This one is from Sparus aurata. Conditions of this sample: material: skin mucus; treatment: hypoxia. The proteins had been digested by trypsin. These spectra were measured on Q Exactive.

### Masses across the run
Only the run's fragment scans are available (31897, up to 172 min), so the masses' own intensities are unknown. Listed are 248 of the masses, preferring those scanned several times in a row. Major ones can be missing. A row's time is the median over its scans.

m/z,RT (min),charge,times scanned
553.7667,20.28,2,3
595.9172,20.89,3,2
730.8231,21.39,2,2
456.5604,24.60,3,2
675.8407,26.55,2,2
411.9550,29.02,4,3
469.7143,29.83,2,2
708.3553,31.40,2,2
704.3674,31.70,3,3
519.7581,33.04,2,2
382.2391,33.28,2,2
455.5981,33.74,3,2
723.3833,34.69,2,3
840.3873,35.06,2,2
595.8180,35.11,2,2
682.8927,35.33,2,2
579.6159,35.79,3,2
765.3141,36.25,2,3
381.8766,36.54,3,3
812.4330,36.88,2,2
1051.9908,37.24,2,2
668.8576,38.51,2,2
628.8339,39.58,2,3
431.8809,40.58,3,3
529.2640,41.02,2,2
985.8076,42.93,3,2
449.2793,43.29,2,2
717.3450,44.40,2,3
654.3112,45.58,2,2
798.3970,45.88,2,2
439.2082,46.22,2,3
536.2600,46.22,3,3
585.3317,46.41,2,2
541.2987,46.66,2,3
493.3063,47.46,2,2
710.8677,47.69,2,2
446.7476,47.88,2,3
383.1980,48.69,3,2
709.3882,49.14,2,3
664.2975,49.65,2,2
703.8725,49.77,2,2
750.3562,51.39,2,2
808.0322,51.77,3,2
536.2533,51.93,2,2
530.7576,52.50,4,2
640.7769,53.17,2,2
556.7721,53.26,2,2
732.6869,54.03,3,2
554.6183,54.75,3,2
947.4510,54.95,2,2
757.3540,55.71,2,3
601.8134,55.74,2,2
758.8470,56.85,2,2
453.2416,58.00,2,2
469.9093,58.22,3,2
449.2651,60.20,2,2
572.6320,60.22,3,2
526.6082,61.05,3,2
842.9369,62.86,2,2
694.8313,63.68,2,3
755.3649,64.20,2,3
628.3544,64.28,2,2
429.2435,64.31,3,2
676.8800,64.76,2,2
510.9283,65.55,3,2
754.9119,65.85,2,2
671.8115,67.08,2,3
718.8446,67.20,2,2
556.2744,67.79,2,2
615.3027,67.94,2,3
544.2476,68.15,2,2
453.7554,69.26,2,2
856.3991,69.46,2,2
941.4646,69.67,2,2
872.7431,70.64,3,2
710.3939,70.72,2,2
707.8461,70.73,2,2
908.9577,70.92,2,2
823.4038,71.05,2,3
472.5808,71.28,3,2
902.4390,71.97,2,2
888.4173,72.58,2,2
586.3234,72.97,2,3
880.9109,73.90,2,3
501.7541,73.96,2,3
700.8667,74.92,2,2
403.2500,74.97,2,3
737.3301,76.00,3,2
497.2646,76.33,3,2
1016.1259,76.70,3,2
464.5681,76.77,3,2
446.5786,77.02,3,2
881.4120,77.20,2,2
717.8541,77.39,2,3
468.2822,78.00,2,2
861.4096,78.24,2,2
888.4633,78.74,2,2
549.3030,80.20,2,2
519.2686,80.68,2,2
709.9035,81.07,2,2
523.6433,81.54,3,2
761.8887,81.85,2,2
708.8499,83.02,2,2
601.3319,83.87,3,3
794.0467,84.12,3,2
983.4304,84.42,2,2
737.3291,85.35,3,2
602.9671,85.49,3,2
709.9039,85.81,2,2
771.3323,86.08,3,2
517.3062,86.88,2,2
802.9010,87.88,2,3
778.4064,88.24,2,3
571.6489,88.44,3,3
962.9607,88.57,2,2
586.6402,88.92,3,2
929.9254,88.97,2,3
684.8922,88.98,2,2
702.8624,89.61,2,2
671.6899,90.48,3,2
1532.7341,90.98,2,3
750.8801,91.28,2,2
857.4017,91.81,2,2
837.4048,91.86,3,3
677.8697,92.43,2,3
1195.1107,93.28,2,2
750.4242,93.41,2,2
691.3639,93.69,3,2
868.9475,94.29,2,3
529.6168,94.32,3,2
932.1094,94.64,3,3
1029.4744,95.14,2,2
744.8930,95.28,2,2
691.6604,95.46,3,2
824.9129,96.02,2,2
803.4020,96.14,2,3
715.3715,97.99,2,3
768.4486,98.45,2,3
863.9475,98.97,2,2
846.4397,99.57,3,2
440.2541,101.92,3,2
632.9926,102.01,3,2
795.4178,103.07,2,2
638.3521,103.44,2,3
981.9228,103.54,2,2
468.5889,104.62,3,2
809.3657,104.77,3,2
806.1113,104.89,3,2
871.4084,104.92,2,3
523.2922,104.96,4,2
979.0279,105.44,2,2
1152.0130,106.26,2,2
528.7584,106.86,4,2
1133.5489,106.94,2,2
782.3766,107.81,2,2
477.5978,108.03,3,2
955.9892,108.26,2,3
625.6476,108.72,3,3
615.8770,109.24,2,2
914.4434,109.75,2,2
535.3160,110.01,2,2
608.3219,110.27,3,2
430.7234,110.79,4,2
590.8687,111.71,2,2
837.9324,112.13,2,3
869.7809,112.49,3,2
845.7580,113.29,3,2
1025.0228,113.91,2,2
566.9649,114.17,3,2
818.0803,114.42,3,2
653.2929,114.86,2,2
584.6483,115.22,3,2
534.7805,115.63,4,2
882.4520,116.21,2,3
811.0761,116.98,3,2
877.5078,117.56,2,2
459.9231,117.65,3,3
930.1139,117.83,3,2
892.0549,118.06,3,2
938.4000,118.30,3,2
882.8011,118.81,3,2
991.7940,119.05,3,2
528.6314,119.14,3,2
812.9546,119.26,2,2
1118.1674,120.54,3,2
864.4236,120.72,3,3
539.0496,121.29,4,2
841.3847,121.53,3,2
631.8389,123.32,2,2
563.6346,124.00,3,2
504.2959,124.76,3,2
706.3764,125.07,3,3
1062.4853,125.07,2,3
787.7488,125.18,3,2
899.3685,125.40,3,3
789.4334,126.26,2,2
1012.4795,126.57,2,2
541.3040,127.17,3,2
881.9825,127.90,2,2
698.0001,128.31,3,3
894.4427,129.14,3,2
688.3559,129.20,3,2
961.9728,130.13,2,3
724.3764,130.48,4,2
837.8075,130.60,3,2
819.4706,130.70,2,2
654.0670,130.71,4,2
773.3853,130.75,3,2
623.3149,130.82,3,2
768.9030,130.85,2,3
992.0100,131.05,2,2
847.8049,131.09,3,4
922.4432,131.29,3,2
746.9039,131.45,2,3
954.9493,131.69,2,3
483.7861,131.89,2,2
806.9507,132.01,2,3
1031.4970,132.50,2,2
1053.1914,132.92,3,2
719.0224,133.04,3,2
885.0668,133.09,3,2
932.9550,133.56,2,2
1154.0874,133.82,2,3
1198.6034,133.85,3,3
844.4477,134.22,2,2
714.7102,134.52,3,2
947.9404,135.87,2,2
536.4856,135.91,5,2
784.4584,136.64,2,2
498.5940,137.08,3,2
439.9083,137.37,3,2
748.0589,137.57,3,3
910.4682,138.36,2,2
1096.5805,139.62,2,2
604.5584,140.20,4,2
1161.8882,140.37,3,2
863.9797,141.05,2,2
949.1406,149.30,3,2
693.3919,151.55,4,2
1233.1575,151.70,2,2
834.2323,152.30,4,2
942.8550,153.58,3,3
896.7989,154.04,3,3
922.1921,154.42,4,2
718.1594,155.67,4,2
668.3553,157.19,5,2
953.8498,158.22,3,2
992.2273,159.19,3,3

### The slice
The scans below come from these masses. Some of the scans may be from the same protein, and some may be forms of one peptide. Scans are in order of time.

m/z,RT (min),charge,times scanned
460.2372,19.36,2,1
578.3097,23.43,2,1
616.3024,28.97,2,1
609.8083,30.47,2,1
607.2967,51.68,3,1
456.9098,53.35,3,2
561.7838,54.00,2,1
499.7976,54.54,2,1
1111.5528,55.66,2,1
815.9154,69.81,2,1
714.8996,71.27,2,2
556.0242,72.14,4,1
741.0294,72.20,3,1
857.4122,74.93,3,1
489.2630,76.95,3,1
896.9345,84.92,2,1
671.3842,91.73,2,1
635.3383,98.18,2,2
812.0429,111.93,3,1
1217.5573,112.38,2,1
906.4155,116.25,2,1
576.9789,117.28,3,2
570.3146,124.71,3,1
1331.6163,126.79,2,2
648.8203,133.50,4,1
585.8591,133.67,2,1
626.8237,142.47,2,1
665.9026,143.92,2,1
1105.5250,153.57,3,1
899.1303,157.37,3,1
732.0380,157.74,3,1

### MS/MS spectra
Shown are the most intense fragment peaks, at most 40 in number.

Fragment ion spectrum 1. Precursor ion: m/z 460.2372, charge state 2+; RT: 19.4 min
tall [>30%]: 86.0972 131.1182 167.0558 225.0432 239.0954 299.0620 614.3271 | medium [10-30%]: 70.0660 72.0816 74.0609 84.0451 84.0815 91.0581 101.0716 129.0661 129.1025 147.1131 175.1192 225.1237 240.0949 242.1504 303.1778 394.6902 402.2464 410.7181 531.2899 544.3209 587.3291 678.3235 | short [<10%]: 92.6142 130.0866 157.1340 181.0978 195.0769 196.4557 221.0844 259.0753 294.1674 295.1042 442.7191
Candidate peptides:
* LQM[Oxidation]EVQR (0.99)
Assigned peaks: {"Imm-V": 72.0816, "Imm-E-H2O": 84.0451, "Imm-L/I": 86.0972, "Imm-Q": 101.0716, "y1": 175.1192, "b2-NH3": 225.1237, "b2": 242.1504, "y2": 303.1778, "y6-H2O^2": 394.6902, "y3": 402.2464, "y4": 531.2899, "y5-CH4SO": 614.3271, "y5": 678.3235}

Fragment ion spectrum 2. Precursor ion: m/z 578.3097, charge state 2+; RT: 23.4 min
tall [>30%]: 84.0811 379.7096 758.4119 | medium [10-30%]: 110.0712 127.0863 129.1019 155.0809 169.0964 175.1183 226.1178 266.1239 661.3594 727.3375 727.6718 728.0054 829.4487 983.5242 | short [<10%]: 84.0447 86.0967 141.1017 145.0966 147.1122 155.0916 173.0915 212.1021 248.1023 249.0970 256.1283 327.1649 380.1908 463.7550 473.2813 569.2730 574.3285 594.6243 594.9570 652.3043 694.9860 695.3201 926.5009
Candidate peptides:
* ATGPAPSTGQIR (0.99)
Assigned peaks: {"Imm-Q-NH3": 84.0447, "Imm-L/I": 86.0967, "internal-PA-CO": 141.1017, "a2": 145.0966, "b2-H2O": 155.0809, "internal-PA": 169.0964, "b2": 173.0915, "y1": 175.1183, "b3-H2O": 212.1021, "internal-GPA": 226.1178, "internal-TGP": 256.1283, "b4": 327.1649, "y7^2": 379.7096, "b5-H2O": 380.1908, "y9^2": 463.7550, "y4": 473.2813, "y5": 574.3285, "y6": 661.3594, "y7": 758.4119, "y8": 829.4487, "y9": 926.5009, "y10": 983.5242}

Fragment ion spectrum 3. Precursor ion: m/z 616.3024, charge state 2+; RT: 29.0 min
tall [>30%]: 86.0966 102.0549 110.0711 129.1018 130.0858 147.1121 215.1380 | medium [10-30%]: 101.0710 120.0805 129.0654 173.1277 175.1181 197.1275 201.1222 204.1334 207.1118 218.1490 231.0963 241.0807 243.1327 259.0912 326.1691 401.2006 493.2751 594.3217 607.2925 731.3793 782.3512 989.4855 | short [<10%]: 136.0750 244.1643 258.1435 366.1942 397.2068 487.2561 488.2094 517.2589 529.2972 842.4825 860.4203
Candidate peptides:
* EELEHTFQAK (0.99)
Assigned peaks: {"Imm-L/I": 86.0966, "Imm-Q": 101.0710, "a1": 102.0549, "Imm-H": 110.0711, "Imm-F": 120.0805, "y1-H2O": 129.1018, "y1-NH3": 130.0858, "y1": 147.1121, "y2-NH3": 201.1222, "internal-EL-CO": 215.1380, "y2": 218.1490, "a2": 231.0963, "b2-H2O": 241.0807, "internal-EL": 243.1327, "b2": 259.0912, "y6^2": 366.1942, "y8^2": 487.2561, "y4": 493.2751, "y5": 594.3217, "p-H2O^2": 607.2925, "y6": 731.3793, "y7": 860.4203}

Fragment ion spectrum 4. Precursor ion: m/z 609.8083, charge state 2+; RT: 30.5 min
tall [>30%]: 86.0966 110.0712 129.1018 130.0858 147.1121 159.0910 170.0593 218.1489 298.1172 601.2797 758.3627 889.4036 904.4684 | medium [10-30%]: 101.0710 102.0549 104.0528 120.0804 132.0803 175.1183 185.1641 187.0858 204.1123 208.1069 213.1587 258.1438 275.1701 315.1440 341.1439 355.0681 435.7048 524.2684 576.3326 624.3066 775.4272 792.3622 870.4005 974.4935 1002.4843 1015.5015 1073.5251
Candidate peptides:
* WQEAQSTLQK (0.99)
Assigned peaks: {"Imm-L/I": 86.0966, "Imm-Q": 101.0710, "Imm-E": 102.0549, "y1-H2O": 129.1018, "y1-NH3": 130.0858, "y1": 147.1121, "Imm-W": 159.0910, "y2-NH3": 258.1438, "y2": 275.1701, "b2-NH3": 298.1172, "b2": 315.1440, "y5": 576.3326, "y7": 775.4272, "y8": 904.4684, "y9-NH3": 1015.5015}

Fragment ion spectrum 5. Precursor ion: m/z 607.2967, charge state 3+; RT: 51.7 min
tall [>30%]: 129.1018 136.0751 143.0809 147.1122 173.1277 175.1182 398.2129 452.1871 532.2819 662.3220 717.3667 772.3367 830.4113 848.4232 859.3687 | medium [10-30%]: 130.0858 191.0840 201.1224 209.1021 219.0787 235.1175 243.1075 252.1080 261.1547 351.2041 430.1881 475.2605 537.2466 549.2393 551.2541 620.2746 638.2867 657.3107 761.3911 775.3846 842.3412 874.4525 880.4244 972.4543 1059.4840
Candidate peptides:
* LPHAGGEVSLSDMQHNK (0.99)
Assigned peaks: {"y1-H2O": 129.1018, "y1-NH3": 130.0858, "y1": 147.1122, "internal-SL-CO": 173.1277, "internal-SL": 201.1224, "internal-HA": 209.1021, "internal-PH": 235.1175, "internal-HN": 252.1080, "y2": 261.1547, "y3": 398.2129, "y7^2": 430.1881, "y15^3": 537.2466, "internal-PHAGGE": 549.2393, "y5": 657.3107, "b7": 662.3220, "b8": 761.3911, "y6": 772.3367, "b9-H2O": 830.4113, "y7-NH3": 842.3412, "b9": 848.4232, "y7": 859.3687, "y8": 972.4543, "y9": 1059.4840}

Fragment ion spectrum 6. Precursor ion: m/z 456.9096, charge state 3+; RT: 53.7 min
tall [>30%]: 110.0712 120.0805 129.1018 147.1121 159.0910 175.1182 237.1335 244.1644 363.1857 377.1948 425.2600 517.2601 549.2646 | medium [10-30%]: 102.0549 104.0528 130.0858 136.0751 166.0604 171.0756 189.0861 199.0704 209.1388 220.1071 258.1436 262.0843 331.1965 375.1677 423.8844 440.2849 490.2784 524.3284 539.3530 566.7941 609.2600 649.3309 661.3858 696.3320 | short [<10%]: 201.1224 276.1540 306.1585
Candidate peptides:
* VHVGGEEHVHLR (0.99)
Assigned peaks: {"Imm-E": 102.0549, "Imm-H": 110.0712, "y1": 175.1182, "a2": 209.1388, "b2": 237.1335, "y5^2": 331.1965, "y11^3": 423.8844, "y3": 425.2600, "y9^2": 517.2601, "y4": 524.3284, "y10^2": 566.7941, "y5": 661.3858}

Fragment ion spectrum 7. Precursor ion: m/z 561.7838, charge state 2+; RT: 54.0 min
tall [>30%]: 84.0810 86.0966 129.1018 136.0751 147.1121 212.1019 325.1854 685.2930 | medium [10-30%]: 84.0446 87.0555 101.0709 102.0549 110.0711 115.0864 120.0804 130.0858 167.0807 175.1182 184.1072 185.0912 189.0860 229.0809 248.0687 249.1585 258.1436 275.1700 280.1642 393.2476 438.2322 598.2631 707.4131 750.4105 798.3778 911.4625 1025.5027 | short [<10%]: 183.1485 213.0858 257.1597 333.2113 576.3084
Candidate peptides:
* PNLLSC[Carbamidomethyl]YQK (0.99)
Assigned peaks: {"Imm-Q-NH3": 84.0446, "Imm-K-NH3": 84.0810, "Imm-L/I": 86.0966, "Imm-N": 87.0555, "Imm-Q": 101.0709, "y1-H2O": 129.1018, "y1-NH3": 130.0858, "Imm-Y": 136.0751, "y1": 147.1121, "a2": 184.1072, "b2": 212.1019, "internal-SC[Carbamidomethyl]": 248.0687, "y2-H2O": 257.1597, "y2-NH3": 258.1436, "y2": 275.1700, "b3": 325.1854, "y3": 438.2322, "y4": 598.2631, "y5": 685.2930, "y6": 798.3778, "y7": 911.4625, "y8": 1025.5027}

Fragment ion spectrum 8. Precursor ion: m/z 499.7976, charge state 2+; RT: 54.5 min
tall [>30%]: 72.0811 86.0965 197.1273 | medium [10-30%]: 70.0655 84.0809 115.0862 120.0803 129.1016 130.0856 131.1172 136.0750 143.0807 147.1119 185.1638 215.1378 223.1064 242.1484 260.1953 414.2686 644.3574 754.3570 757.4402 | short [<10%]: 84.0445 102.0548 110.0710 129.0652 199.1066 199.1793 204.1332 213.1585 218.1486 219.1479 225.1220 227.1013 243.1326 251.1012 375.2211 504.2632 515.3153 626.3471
Candidate peptides:
* AAVIETPLGK (0.99)
Assigned peaks: {"Imm-P": 70.0655, "Imm-V": 72.0811, "Imm-E-H2O": 84.0445, "Imm-K-NH3": 84.0809, "Imm-L/I": 86.0965, "Imm-E": 102.0548, "a2": 115.0862, "y1-H2O": 129.1016, "y1-NH3": 130.0856, "b2": 143.0807, "y1": 147.1119, "internal-VI-CO": 185.1638, "internal-TP": 199.1066, "y2": 204.1332, "internal-VI": 213.1585, "internal-IE-CO": 215.1378, "internal-IE-H2O": 225.1220, "b3": 242.1484, "internal-IE": 243.1326, "y4": 414.2686, "y5": 515.3153, "y6-H2O": 626.3471, "y6": 644.3574, "y7": 757.4402}

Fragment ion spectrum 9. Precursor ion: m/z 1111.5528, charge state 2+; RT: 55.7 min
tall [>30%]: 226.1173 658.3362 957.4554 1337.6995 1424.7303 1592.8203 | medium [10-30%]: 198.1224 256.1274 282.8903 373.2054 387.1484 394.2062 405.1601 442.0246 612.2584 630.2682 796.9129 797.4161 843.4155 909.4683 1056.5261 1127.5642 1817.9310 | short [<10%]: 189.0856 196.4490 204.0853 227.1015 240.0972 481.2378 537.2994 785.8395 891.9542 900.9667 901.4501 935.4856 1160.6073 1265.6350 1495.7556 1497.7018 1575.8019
Candidate peptides:
* TSSEPQPASPLAVNGQPSTPEK (0.99)
Assigned peaks: {"b2": 189.0856, "internal-PQ-CO": 198.1224, "internal-PQ": 226.1173, "internal-EP": 227.1015, "internal-PAS": 256.1274, "y3": 373.2054, "b4-H2O": 387.1484, "internal-PQPA": 394.2062, "b4": 405.1601, "internal-PQPAS": 481.2378, "internal-PASPLA": 537.2994, "b6-H2O": 612.2584, "b6": 630.2682, "y6": 658.3362, "y16^2": 796.9129, "y16^2 13C": 797.4161, "y8": 843.4155, "y18^2": 909.4683, "y9": 957.4554, "y10": 1056.5261, "y11": 1127.5642, "b13": 1265.6350, "y13": 1337.6995, "y14": 1424.7303, "y15": 1495.7556, "y16-NH3": 1575.8019, "y16": 1592.8203, "y18": 1817.9310}

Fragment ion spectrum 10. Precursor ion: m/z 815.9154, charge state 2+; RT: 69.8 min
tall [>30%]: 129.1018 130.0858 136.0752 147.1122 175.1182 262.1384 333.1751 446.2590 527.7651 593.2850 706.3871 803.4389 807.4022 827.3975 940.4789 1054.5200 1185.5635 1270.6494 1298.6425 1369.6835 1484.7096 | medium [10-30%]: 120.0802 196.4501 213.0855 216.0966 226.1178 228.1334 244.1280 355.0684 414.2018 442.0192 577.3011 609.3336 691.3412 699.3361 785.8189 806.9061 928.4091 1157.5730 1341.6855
Candidate peptides:
* RGLNEEQLNMLADK (0.99)
Assigned peaks: {"y1-H2O": 129.1018, "y1-NH3": 130.0858, "y1": 147.1122, "internal-LN": 228.1334, "y2-H2O": 244.1280, "y2": 262.1384, "y3": 333.1751, "b7^2": 414.2018, "y4": 446.2590, "b9^2": 527.7651, "y5": 577.3011, "b10^2": 593.2850, "y6": 691.3412, "b6": 699.3361, "p-H2O^2": 806.9061, "p-NH3^2": 807.4022, "b7": 827.3975, "b8": 940.4789, "b9": 1054.5200, "a10": 1157.5730, "b10": 1185.5635, "a11": 1270.6494, "b11": 1298.6425, "a12": 1341.6855, "b12": 1369.6835, "b13": 1484.7096}

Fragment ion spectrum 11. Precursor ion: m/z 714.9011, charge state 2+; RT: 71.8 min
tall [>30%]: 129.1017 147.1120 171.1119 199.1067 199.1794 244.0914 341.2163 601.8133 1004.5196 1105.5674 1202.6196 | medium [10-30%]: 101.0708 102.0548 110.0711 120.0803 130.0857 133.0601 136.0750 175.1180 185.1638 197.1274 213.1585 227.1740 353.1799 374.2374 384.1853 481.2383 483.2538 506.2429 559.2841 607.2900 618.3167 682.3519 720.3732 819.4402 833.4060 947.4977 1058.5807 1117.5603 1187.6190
Candidate peptides:
* LLPTGGAVLTTEEK (0.99)
Assigned peaks: {"Imm-E": 102.0548, "y1-H2O": 129.1017, "y1-NH3": 130.0857, "y1": 147.1120, "internal-AV": 171.1119, "internal-VL-CO": 185.1638, "internal-PT": 199.1067, "a2": 199.1794, "internal-VL": 213.1585, "b2": 227.1740, "internal-GAVL": 341.2163, "internal-PTGGA": 384.1853, "internal-PTGGAV": 483.2538, "y4": 506.2429, "y12^2": 601.8133, "y5": 607.2900, "y6": 720.3732, "y7": 819.4402, "y9": 947.4977, "y10": 1004.5196, "y11": 1105.5674, "y12": 1202.6196}

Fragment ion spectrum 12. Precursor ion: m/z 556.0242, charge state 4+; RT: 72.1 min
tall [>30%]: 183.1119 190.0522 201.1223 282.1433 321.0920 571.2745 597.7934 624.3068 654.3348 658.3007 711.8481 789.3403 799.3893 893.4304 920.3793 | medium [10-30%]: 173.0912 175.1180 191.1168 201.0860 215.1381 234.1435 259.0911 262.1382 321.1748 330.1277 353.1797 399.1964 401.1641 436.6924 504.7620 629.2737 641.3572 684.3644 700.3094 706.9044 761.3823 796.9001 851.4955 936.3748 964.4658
Candidate peptides:
* EVAAEEAVDIGELRDPQHDK (0.90)
Assigned peaks: {"internal-AE-CO": 173.0912, "internal-AE": 201.0860, "a2": 201.1223, "internal-EE": 259.0911, "y2": 262.1382, "b3-H2O": 282.1433, "internal-AEE": 330.1277, "b4-H2O": 353.1797, "y3": 399.1964, "internal-AAEE": 401.1641, "y8^2": 504.7620, "y10^2": 597.7934, "y5": 624.3068, "b6": 629.2737, "y11^2": 654.3348, "b7": 700.3094, "y12^2": 711.8481, "y13^2": 761.3823, "y14^2": 796.9001}

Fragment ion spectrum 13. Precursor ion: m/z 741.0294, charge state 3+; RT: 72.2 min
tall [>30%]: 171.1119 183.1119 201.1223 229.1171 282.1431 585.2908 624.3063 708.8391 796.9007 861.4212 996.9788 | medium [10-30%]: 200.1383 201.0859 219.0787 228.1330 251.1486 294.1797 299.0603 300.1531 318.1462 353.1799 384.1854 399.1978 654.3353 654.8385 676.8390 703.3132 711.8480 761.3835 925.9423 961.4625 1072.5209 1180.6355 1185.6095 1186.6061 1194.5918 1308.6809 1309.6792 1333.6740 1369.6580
The same neutral mass as scan 12, at another charge and at about the same time. The peaks in common include scan 12's y3, y5, y11^2, y12^2, y13^2 and y14^2.
Candidate peptides:
* EVAAEEAVDIGELRDPQHDK (0.99)
Assigned peaks: {"internal-VA": 171.1119, "internal-AE": 201.0859, "a2": 201.1223, "b2": 229.1171, "b3-H2O": 282.1431, "b3": 300.1531, "b4-H2O": 353.1799, "y3": 399.1978, "y5": 624.3063, "y11^2": 654.3353, "y11^2 13C": 654.8385, "y12^2": 711.8480, "y13^2": 761.3835, "y14^2": 796.9007, "y15^2": 861.4212, "y16^2": 925.9423, "y17^2": 961.4625, "y18^2": 996.9788}

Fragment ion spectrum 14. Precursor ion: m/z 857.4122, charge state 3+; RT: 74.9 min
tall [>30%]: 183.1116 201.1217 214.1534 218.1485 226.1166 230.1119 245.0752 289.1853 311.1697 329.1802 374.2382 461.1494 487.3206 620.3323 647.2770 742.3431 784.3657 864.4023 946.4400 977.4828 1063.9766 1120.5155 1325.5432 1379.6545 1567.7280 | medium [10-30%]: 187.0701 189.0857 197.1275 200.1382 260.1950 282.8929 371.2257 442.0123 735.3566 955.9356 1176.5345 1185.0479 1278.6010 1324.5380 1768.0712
Candidate peptides:
* VTQISEDEVSTTSDVLEDERTSK selected as M+2 (0.99)
Assigned peaks: {"b2-H2O": 183.1116, "internal-ST": 189.0857, "b2": 201.1217, "internal-TQ": 230.1119, "internal-ED": 245.0752, "b3-H2O": 311.1697, "b3": 329.1802, "internal-SEDE": 461.1494, "y5": 620.3323, "y6": 735.3566, "y14^2": 784.3657, "y7": 864.4023, "y17^2": 955.9356, "y8": 977.4828, "y19^2": 1063.9766, "y20^2": 1120.5155, "y11": 1278.6010, "y12": 1379.6545, "y14": 1567.7280}

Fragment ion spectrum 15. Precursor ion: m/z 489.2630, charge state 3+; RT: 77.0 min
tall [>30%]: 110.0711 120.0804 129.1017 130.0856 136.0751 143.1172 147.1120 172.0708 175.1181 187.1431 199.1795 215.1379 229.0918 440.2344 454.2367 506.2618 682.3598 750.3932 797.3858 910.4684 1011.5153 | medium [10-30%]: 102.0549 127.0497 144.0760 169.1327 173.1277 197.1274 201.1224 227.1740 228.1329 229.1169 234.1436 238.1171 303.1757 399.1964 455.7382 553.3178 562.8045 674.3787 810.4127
Candidate peptides:
* NGGLITLDELHQR (0.99)
Assigned peaks: {"Imm-E": 102.0549, "Imm-H": 110.0711, "a2": 144.0760, "b2": 172.0708, "y1": 175.1181, "internal-IT-CO": 187.1431, "internal-IT-H2O": 197.1274, "internal-LI-CO": 199.1795, "internal-LD-CO": 201.1224, "internal-IT": 215.1379, "internal-LI": 227.1740, "internal-GGL": 228.1329, "b3": 229.0918, "internal-LD": 229.1169, "y2": 303.1757, "y6^2": 399.1964, "y3": 440.2344, "y7^2": 455.7382, "y8^2": 506.2618, "y4": 553.3178, "y9^2": 562.8045, "y5": 682.3598, "y6": 797.3858, "y7": 910.4684, "y8": 1011.5153}

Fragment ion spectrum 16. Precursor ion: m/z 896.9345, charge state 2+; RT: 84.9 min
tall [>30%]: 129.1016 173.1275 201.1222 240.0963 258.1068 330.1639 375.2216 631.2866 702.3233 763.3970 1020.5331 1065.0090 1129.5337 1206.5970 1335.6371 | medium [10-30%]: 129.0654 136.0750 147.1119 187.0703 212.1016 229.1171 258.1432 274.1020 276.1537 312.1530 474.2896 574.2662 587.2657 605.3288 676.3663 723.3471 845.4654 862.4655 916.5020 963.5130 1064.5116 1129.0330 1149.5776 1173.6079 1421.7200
Candidate peptides:
* SIEQEGEGTVSAMVVEK (0.99)
Assigned peaks: {"y1-H2O": 129.1016, "y1": 147.1119, "a2": 173.1275, "internal-EG": 187.0703, "b2": 201.1222, "internal-VE": 229.1171, "internal-EQ-H2O": 240.0963, "internal-EQ": 258.1068, "y2-H2O": 258.1432, "y2": 276.1537, "b3-H2O": 312.1530, "b3": 330.1639, "y3": 375.2216, "y4": 474.2896, "b5": 587.2657, "y5": 605.3288, "y6": 676.3663, "y14-H2O^2": 723.3471, "y7": 763.3970, "y8": 862.4655, "y9": 963.5130, "y10": 1020.5331, "y11": 1149.5776, "y12": 1206.5970, "y13": 1335.6371}

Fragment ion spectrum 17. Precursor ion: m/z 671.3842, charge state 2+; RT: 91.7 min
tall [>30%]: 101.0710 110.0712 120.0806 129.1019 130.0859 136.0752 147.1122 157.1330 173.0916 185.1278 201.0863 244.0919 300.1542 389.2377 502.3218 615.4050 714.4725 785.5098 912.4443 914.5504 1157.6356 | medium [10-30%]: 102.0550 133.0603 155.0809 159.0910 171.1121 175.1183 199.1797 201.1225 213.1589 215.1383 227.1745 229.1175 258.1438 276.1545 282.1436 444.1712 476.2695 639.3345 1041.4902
Candidate peptides:
* LADQEAVIILEK (0.99)
Assigned peaks: {"Imm-Q": 101.0710, "Imm-E": 102.0550, "y1-H2O": 129.1019, "y1-NH3": 130.0859, "y1": 147.1122, "a2": 157.1330, "internal-AV": 171.1121, "b2": 185.1278, "internal-II-CO": 199.1797, "internal-VI": 213.1589, "internal-II": 227.1745, "internal-DQ": 244.0919, "y2-H2O": 258.1438, "y2": 276.1545, "b3-H2O": 282.1436, "b3": 300.1542, "y3": 389.2377, "internal-ADQE": 444.1712, "y4": 502.3218, "y5": 615.4050, "y6": 714.4725, "y7": 785.5098, "y8": 914.5504, "y10": 1157.6356}
Likely interfering peptide: EAVESWYSEIK/2 at m/z 670.82, with b2 201.0863, y4 476.2695, y5 639.3345, y7 912.4443, y8 1041.4902

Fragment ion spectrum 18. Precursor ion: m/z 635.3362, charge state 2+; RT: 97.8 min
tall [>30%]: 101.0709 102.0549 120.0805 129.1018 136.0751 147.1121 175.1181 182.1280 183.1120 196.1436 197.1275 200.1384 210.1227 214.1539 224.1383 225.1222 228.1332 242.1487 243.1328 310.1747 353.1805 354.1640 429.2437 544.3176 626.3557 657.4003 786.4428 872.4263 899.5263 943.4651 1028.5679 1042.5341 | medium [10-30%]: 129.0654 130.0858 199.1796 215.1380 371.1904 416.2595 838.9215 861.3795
Candidate peptides:
* QVVAGMNYFIK (0.90)
Assigned peaks: {"a1": 101.0709, "Imm-F": 120.0805, "y1-H2O": 129.1018, "y1-NH3": 130.0858, "Imm-Y": 136.0751, "y1": 147.1121, "a2": 200.1384, "b2-H2O": 210.1227, "b2": 228.1332, "b3-NH3": 310.1747, "y7": 872.4263, "y8": 943.4651, "y9": 1042.5341}

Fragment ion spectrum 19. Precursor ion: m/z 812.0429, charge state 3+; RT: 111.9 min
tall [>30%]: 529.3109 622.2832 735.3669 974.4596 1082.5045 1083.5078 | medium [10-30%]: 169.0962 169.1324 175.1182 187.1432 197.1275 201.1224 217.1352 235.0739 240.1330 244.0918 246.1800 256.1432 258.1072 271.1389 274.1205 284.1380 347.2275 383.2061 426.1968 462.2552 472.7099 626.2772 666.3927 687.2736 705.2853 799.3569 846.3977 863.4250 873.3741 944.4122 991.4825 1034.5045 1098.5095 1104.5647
Candidate peptides:
* LC[Carbamidomethyl]GGTSEPAAADAEIQQLC[Carbamidomethyl]DTVK (0.99)
Assigned peaks: {"internal-PAA": 240.1330, "y2": 246.1800, "internal-AAD": 258.1072, "b2": 274.1205, "y3": 347.2275, "internal-PAAAD": 426.1968, "y4": 462.2552, "y5": 622.2832, "b7-H2O": 687.2736, "b7": 705.2853, "y6": 735.3669, "y7-NH3": 846.3977, "y7": 863.4250, "b9": 873.3741, "b10": 944.4122, "y8-NH3": 974.4596, "y8": 991.4825, "y9": 1104.5647}

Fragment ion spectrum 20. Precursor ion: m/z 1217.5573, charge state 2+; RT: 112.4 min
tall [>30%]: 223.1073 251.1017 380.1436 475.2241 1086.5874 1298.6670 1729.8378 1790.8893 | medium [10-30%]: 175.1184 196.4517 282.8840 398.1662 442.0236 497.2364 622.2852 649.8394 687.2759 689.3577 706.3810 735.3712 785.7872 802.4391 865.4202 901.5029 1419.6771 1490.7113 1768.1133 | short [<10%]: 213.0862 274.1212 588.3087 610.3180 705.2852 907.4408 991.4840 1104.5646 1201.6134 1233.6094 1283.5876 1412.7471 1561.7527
Same neutral mass as scan 19, in a different charge state and at about the same time. Recurring here: scan 19's b2, b7, y5, y6, y8 and y9.
Candidate peptides:
* LC[Carbamidomethyl]GGTSEPAAADAEIQQLC[Carbamidomethyl]DTVK (0.90)
Assigned peaks: {"b2": 274.1212, "internal-PAAADA": 497.2364, "y5": 622.2852, "b7-H2O": 687.2759, "b7": 705.2852, "y6": 735.3712, "y16^2": 865.4202, "y8": 991.4840, "y9": 1104.5646, "y10": 1233.6094, "y12": 1419.6771, "y13": 1490.7113, "y14": 1561.7527, "y16": 1729.8378}

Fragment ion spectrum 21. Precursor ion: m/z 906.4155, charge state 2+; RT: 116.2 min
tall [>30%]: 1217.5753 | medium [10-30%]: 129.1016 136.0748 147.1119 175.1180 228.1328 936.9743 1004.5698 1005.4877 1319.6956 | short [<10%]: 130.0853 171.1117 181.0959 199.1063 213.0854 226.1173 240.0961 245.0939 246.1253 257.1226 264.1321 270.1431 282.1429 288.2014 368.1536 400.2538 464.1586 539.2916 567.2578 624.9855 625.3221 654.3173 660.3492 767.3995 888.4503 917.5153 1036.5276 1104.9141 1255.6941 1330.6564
Candidate peptides:
* FSSC[Carbamidomethyl]LPDSQELMEIR (0.90)
Assigned peaks: {"y1": 175.1180, "y2": 288.2014, "b4-H2O": 464.1586, "y8": 1005.4877, "y10": 1217.5753, "y11": 1330.6564}

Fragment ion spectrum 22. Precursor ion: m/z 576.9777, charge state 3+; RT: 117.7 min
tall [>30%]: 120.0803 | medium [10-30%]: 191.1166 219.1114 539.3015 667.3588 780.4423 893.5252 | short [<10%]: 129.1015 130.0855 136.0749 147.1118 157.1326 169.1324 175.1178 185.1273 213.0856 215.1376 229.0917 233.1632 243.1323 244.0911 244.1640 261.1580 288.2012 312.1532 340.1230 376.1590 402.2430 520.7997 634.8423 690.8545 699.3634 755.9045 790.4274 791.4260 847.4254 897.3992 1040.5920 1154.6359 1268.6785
Candidate peptides:
* FALENNFLLQHNIR (0.99)
Assigned peaks: {"Imm-F": 120.0803, "internal-AL-CO": 157.1326, "y1": 175.1178, "internal-AL": 185.1273, "a2": 191.1166, "internal-LE-CO": 215.1376, "b2": 219.1114, "internal-NN": 229.0917, "internal-FL-CO": 233.1632, "internal-LE": 243.1323, "internal-EN": 244.0911, "internal-FL": 261.1580, "y2": 288.2012, "internal-NNF": 376.1590, "y3": 402.2430, "y8^2": 520.7997, "y4": 539.3015, "y10^2": 634.8423, "y5": 667.3588, "y11-NH3^2": 690.8545, "y11^2": 699.3634, "y12^2": 755.9045, "y6": 780.4423, "y13^2": 791.4260, "y7": 893.5252, "y8": 1040.5920, "y9": 1154.6359, "y10": 1268.6785}

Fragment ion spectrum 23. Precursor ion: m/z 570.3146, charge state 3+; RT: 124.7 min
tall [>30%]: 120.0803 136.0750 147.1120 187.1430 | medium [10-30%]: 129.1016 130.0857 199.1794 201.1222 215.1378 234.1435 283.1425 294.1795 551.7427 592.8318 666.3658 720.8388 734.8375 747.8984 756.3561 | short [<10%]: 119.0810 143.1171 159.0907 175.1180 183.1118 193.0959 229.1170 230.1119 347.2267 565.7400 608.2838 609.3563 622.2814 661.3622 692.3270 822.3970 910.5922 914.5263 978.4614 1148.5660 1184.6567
Candidate peptides:
* TLYFPLRADDGLLSK (0.90)
Assigned peaks: {"Imm-F": 120.0803, "y1-H2O": 129.1016, "y1-NH3": 130.0857, "Imm-Y": 136.0750, "y1": 147.1120, "internal-LS-H2O": 183.1118, "a2": 187.1430, "internal-LS": 201.1222, "b2": 215.1378, "y2": 234.1435, "y3": 347.2267, "y11^2": 592.8318, "y12^2": 666.3658, "y13^2": 747.8984, "y11": 1184.6567}

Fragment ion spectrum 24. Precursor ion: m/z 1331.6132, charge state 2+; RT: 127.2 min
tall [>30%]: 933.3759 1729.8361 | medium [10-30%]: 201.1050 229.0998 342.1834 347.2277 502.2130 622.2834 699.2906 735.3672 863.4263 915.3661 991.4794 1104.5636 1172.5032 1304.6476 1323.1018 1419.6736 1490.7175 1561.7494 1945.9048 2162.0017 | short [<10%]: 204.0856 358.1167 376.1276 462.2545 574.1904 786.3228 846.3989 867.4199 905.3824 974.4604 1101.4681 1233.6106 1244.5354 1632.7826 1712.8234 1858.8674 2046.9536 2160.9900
Compared with scan 19, this peptide measures about 228.10 Da heavier. Shared peaks include scan 19's y3, y4, y5, y6, y7, y8 and y9. Moved by the same mass: that scan's b2 to 502.2130 (b4 here), b7 to 933.3759 (b9 here), b9 to 1101.4681 (b11 here), b10 to 1172.5032 (b12 here).
Candidate peptides:
* PMLC[Carbamidomethyl]GGTSEPAAADAEIQQLC[Carbamidomethyl]DTVK (0.99)
Assigned peaks: {"a2": 201.1050, "b2": 229.0998, "b3": 342.1834, "y3": 347.2277, "internal-C[Carbamidomethyl]GGT": 376.1276, "y4": 462.2545, "b4": 502.2130, "y5": 622.2834, "b7-H2O": 699.2906, "y6": 735.3672, "b8-H2O": 786.3228, "y7-NH3": 846.3989, "y7": 863.4263, "a9": 905.3824, "b9-H2O": 915.3661, "b9": 933.3759, "y8-NH3": 974.4604, "y8": 991.4794, "b11": 1101.4681, "y9": 1104.5636, "b12": 1172.5032, "y10": 1233.6106, "y11": 1304.6476, "p-NH3^2": 1323.1018, "y12": 1419.6736, "y13": 1490.7175, "y14": 1561.7494, "y15": 1632.7826, "y16-NH3": 1712.8234, "y16": 1729.8361, "y17": 1858.8674, "y18": 1945.9048, "y19": 2046.9536, "y21": 2160.9900, "y21 13C": 2162.0017}

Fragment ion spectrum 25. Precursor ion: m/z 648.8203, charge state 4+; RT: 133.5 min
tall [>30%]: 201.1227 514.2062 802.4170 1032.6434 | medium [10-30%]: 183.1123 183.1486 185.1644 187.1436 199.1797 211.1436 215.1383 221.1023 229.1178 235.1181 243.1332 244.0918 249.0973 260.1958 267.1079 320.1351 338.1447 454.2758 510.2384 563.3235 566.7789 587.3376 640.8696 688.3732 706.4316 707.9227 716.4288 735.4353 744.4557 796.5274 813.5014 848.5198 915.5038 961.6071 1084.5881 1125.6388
Candidate peptides:
* WNTHTPLDEEQDPLLNSFGHLK selected as M+1 (0.90)
Assigned peaks: {"y5^3": 201.1227, "y2": 260.1958, "y4": 454.2758, "y10^2": 563.3235, "y6": 688.3732, "y7": 802.4170, "y8": 915.5038, "y10": 1125.6388}

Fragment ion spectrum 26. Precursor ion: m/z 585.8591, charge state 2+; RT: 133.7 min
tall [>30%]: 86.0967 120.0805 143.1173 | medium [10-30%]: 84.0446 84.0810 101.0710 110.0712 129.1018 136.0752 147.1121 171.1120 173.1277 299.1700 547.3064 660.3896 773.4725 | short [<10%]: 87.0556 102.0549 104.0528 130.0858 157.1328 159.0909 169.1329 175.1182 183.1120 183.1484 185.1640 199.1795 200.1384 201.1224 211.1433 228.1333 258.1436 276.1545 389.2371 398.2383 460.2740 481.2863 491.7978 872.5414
Candidate peptides:
* GIQVLLSALEK (0.99)
Assigned peaks: {"Imm-E-H2O": 84.0446, "Imm-K-NH3": 84.0810, "Imm-L/I": 86.0967, "Imm-Q": 101.0710, "Imm-E": 102.0549, "y1-H2O": 129.1018, "y1-NH3": 130.0858, "a2": 143.1173, "y1": 147.1121, "b2": 171.1120, "internal-LS-CO": 173.1277, "internal-LS-H2O": 183.1120, "internal-QV-CO": 200.1384, "internal-LS": 201.1224, "internal-QV": 228.1333, "y2-H2O": 258.1436, "y2": 276.1545, "b3": 299.1700, "y3": 389.2371, "b4": 398.2383, "y4": 460.2740, "y9-H2O^2": 491.7978, "y5": 547.3064, "y6": 660.3896, "y7": 773.4725, "y8": 872.5414}

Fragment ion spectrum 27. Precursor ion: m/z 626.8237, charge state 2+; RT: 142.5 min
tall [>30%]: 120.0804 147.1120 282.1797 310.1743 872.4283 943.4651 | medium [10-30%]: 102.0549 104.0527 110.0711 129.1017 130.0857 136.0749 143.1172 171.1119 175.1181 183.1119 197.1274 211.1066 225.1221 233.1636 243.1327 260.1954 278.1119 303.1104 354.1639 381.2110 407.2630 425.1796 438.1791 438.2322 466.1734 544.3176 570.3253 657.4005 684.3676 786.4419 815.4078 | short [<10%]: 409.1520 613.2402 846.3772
Against scan 18, this peptide measures about 17.02 Da lighter. The peaks in common include that scan's y1, y7 and y8. Moved by the same mass: that scan's b2 to 211.1066.
Candidate peptides:
* [Gln->pyro-Glu]-QVVAGMNYFIK (0.99)
Assigned peaks: {"Imm-M": 104.0527, "Imm-F": 120.0804, "y1-H2O": 129.1017, "y1-NH3": 130.0857, "Imm-Y": 136.0749, "internal-VA-CO": 143.1172, "y1": 147.1120, "internal-VA": 171.1119, "a2": 183.1119, "b2": 211.1066, "y2": 260.1954, "internal-NY": 278.1119, "a3": 282.1797, "internal-GMN": 303.1104, "b3": 310.1743, "b4": 381.2110, "y3": 407.2630, "internal-MNY": 409.1520, "internal-NYF": 425.1796, "b5": 438.2322, "internal-GMNY": 466.1734, "y4": 570.3253, "y5": 684.3676, "y6": 815.4078, "b8": 846.3772, "y7": 872.4283, "y8": 943.4651}

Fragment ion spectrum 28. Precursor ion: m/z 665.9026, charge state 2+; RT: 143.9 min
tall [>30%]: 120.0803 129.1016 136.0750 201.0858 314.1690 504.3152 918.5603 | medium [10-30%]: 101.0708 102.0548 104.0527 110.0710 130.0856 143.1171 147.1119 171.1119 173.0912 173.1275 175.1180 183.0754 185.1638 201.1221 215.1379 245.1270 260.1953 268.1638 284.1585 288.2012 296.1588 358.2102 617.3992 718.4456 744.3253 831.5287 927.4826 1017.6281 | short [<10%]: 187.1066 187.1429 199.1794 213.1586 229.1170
Candidate peptides:
* EALVSITLPFIK (0.99)
Assigned peaks: {"a1": 102.0548, "Imm-F": 120.0803, "y1-H2O": 129.1016, "y1-NH3": 130.0856, "y1": 147.1119, "a2": 173.0912, "internal-SI-CO": 173.1275, "b2-H2O": 183.0754, "internal-LV-CO": 185.1638, "internal-VS": 187.1066, "internal-IT-CO": 187.1429, "b2": 201.0858, "internal-SI": 201.1221, "internal-LV": 213.1586, "internal-IT": 215.1379, "internal-PF": 245.1270, "y2": 260.1953, "b3-H2O": 296.1588, "b3": 314.1690, "internal-LPF": 358.2102, "y4": 504.3152, "y5": 617.3992, "y6": 718.4456, "y7": 831.5287, "y8": 918.5603, "y9": 1017.6281}

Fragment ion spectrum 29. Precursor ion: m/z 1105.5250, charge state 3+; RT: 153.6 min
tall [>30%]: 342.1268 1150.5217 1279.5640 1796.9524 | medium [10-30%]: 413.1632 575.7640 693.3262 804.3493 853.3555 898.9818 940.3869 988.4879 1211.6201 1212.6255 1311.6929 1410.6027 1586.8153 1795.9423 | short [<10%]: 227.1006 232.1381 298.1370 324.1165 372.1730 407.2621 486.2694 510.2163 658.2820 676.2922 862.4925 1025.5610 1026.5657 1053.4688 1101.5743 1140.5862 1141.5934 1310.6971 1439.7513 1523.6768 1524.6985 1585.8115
Candidate peptides:
* LC[Carbamidomethyl]SESVQPYLGSVLEELMEPISC[Carbamidomethyl]GFQEGR (0.90)
Assigned peaks: {"internal-EP": 227.1006, "y2": 232.1381, "internal-LEE": 372.1730, "y10^2": 575.7640, "b6-H2O": 658.2820, "b6": 676.2922, "y6": 693.3262, "b7": 804.3493, "y7": 853.3555, "y8": 940.3869, "y9": 1053.4688, "y10": 1150.5217, "y11": 1279.5640, "y12": 1410.6027, "y13": 1523.6768}
Likely interfering peptide: DPEAPIFQVADYGLVADLFK/2 at m/z 1104.57, with b3 342.1268, y3 407.2621, b4 413.1632, b5 510.2163, y8 862.4925, y9 1025.5610, y10 1140.5862, y11 1211.6201, y12 1310.6971, y14 1585.8115, y16 1795.9423

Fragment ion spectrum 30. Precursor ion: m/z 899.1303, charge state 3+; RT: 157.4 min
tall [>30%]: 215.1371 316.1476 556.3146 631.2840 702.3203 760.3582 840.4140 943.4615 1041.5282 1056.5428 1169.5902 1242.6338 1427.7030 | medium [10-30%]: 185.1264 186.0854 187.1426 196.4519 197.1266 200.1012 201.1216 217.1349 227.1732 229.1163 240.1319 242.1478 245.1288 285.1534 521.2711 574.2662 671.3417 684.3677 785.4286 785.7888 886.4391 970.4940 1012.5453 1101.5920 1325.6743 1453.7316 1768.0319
Candidate peptides:
* LTMREEPLAQVGQWLGAMFNYLK (0.99)
Assigned peaks: {"internal-LA": 185.1264, "internal-GQ": 186.0854, "a2": 187.1426, "b2-H2O": 197.1266, "internal-AQ": 200.1012, "b2": 215.1371, "internal-LGA": 242.1478, "internal-QVG": 285.1534, "b9^2": 521.2711, "y5": 684.3677, "b6": 760.3582, "y7": 886.4391, "y8": 943.4615, "b8": 970.4940, "b9": 1041.5282, "y9": 1056.5428, "b10": 1169.5902, "y10": 1242.6338, "b12": 1325.6743, "y12": 1427.7030, "b13": 1453.7316}

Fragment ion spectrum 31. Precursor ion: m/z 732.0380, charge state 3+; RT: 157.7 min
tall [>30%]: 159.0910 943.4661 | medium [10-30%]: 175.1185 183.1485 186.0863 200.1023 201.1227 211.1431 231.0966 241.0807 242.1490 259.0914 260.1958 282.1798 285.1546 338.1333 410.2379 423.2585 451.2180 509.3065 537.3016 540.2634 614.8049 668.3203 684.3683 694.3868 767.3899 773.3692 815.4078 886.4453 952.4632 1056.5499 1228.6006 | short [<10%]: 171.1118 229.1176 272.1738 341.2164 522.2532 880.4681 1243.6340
Against scan 30, the neutral mass is about 501.28 Da lighter. Recurring here: that scan's y5, y7, y8 and y9. Moved by the same mass: that scan's b9 to 540.2634 (b5 here), b10 to 668.3203 (b6 here), b13 to 952.4632 (b9 here).
Candidate peptides:
* EEPLAQVGQWLGAMFNYLK (0.99)
Assigned peaks: {"Imm-W": 159.0910, "internal-LG": 171.1118, "internal-PL-CO": 183.1485, "internal-GQ": 186.0863, "internal-AQ": 200.1023, "internal-PL": 211.1431, "a2": 231.0966, "b2-H2O": 241.0807, "internal-LGA": 242.1490, "b2": 259.0914, "y2": 260.1958, "internal-PLA": 282.1798, "internal-QVG": 285.1546, "b3-H2O": 338.1333, "internal-PLAQ": 410.2379, "y3": 423.2585, "b4-H2O": 451.2180, "internal-PLAQV": 509.3065, "b5-H2O": 522.2532, "y4": 537.3016, "b5": 540.2634, "b6": 668.3203, "y5": 684.3683, "b7": 767.3899, "y6": 815.4078, "y7": 886.4453, "y8": 943.4661, "b9": 952.4632, "y9": 1056.5499}

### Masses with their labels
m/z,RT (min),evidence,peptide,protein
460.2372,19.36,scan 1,LQM[Oxidation]EVQR,VAPB
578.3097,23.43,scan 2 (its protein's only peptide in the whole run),ATGPAPSTGQIR,sh3bp1 (rests on one peptide)
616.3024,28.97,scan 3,EELEHTFQAK,LMNB2
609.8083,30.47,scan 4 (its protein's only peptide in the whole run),WQEAQSTLQK,SNX1 (rests on one peptide)
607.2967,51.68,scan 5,LPHAGGEVSLSDMQHNK,Cystatin-B (A0A671WCN9)
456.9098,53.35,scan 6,VHVGGEEHVHLR,Cystatin-B (A0A671WCN9)
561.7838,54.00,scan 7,PNLLSC[Carbamidomethyl]YQK,niban1a
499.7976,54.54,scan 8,AAVIETPLGK,niban1a
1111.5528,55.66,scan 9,TSSEPQPASPLAVNGQPSTPEK,niban1a
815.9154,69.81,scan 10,RGLNEEQLNMLADK,STAT1
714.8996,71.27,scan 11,LLPTGGAVLTTEEK,niban1a
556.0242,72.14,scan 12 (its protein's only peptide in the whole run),EVAAEEAVDIGELRDPQHDK,UQCRFS1 (rests on one peptide)
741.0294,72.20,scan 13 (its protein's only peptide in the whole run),EVAAEEAVDIGELRDPQHDK,UQCRFS1 (rests on one peptide)
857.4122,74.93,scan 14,VTQISEDEVSTTSDVLEDERTSK selected as M+2,niban1a
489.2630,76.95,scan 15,NGGLITLDELHQR,SNF8
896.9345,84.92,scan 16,SIEQEGEGTVSAMVVEK,STAT1
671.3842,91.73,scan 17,LADQEAVIILEK,DCPS
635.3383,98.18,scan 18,QVVAGMNYFIK,Cystatin-B (A0A671WCN9)
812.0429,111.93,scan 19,LC[Carbamidomethyl]GGTSEPAAADAEIQQLC[Carbamidomethyl]DTVK,Cystatin-B (A0A671WCN9)
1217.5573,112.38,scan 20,LC[Carbamidomethyl]GGTSEPAAADAEIQQLC[Carbamidomethyl]DTVK,Cystatin-B (A0A671WCN9)
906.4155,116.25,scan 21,FSSC[Carbamidomethyl]LPDSQELMEIR,GBF1
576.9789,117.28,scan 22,FALENNFLLQHNIR,STAT1
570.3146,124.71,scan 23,TLYFPLRADDGLLSK,DCPS
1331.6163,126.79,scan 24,PMLC[Carbamidomethyl]GGTSEPAAADAEIQQLC[Carbamidomethyl]DTVK,Cystatin-B (A0A671WCN9)
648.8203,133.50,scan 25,WNTHTPLDEEQDPLLNSFGHLK selected as M+1,GBF1
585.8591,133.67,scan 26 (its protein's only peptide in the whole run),GIQVLLSALEK,si:dkey-12j5.1 (rests on one peptide)
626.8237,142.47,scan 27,[Gln->pyro-Glu]-QVVAGMNYFIK,Cystatin-B (A0A671WCN9)
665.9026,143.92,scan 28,EALVSITLPFIK,niban1a
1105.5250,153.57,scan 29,LC[Carbamidomethyl]SESVQPYLGSVLEELMEPISC[Carbamidomethyl]GFQEGR,niban1a
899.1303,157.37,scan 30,LTMREEPLAQVGQWLGAMFNYLK,AGL
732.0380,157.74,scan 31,EEPLAQVGQWLGAMFNYLK,AGL

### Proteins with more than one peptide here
- Scans 5, 6, 18, 19, 20, 24 and 27: 5 peptides of Cystatin-B (LOC115570104, A0A671WCN9). These scans cover residues 2-26, 48-70 and 75-91 of its 100 residues.
- Scans 7, 8, 9, 11, 14, 28 and 29: 7 peptides of Niban apoptosis regulator 1a (niban1a, A0A671URX7). These scans cover residues 117-130, 336-364, 397-405, 494-505, 601-622, 639-648 and 857-879 of its 981 residues.
- Scans 10, 16 and 22: 3 peptides of Signal transducer and activator of transcription (STAT1, A0A671XHP9). These scans cover residues 71-84, 121-137 and 508-521 of its 763 residues.
- Scans 17 and 23: 2 peptides of m7GpppX diphosphatase (DCPS, A0A671Y491). These scans cover residues 70-81 and 310-324 of its 331 residues.
- Scans 21 and 25: 2 peptides of Golgi-specific brefeldin A-resistance guanine nucleotide exchange factor 1 (GBF1, A0A671UFB0). These scans cover residues 26-47 and 681-695 of its 1876 residues.
- Scans 30 and 31: 2 peptides of Glycogen debranching enzyme (AGL, A0A671UB96). These scans cover residues 975-997 of its 1536 residues.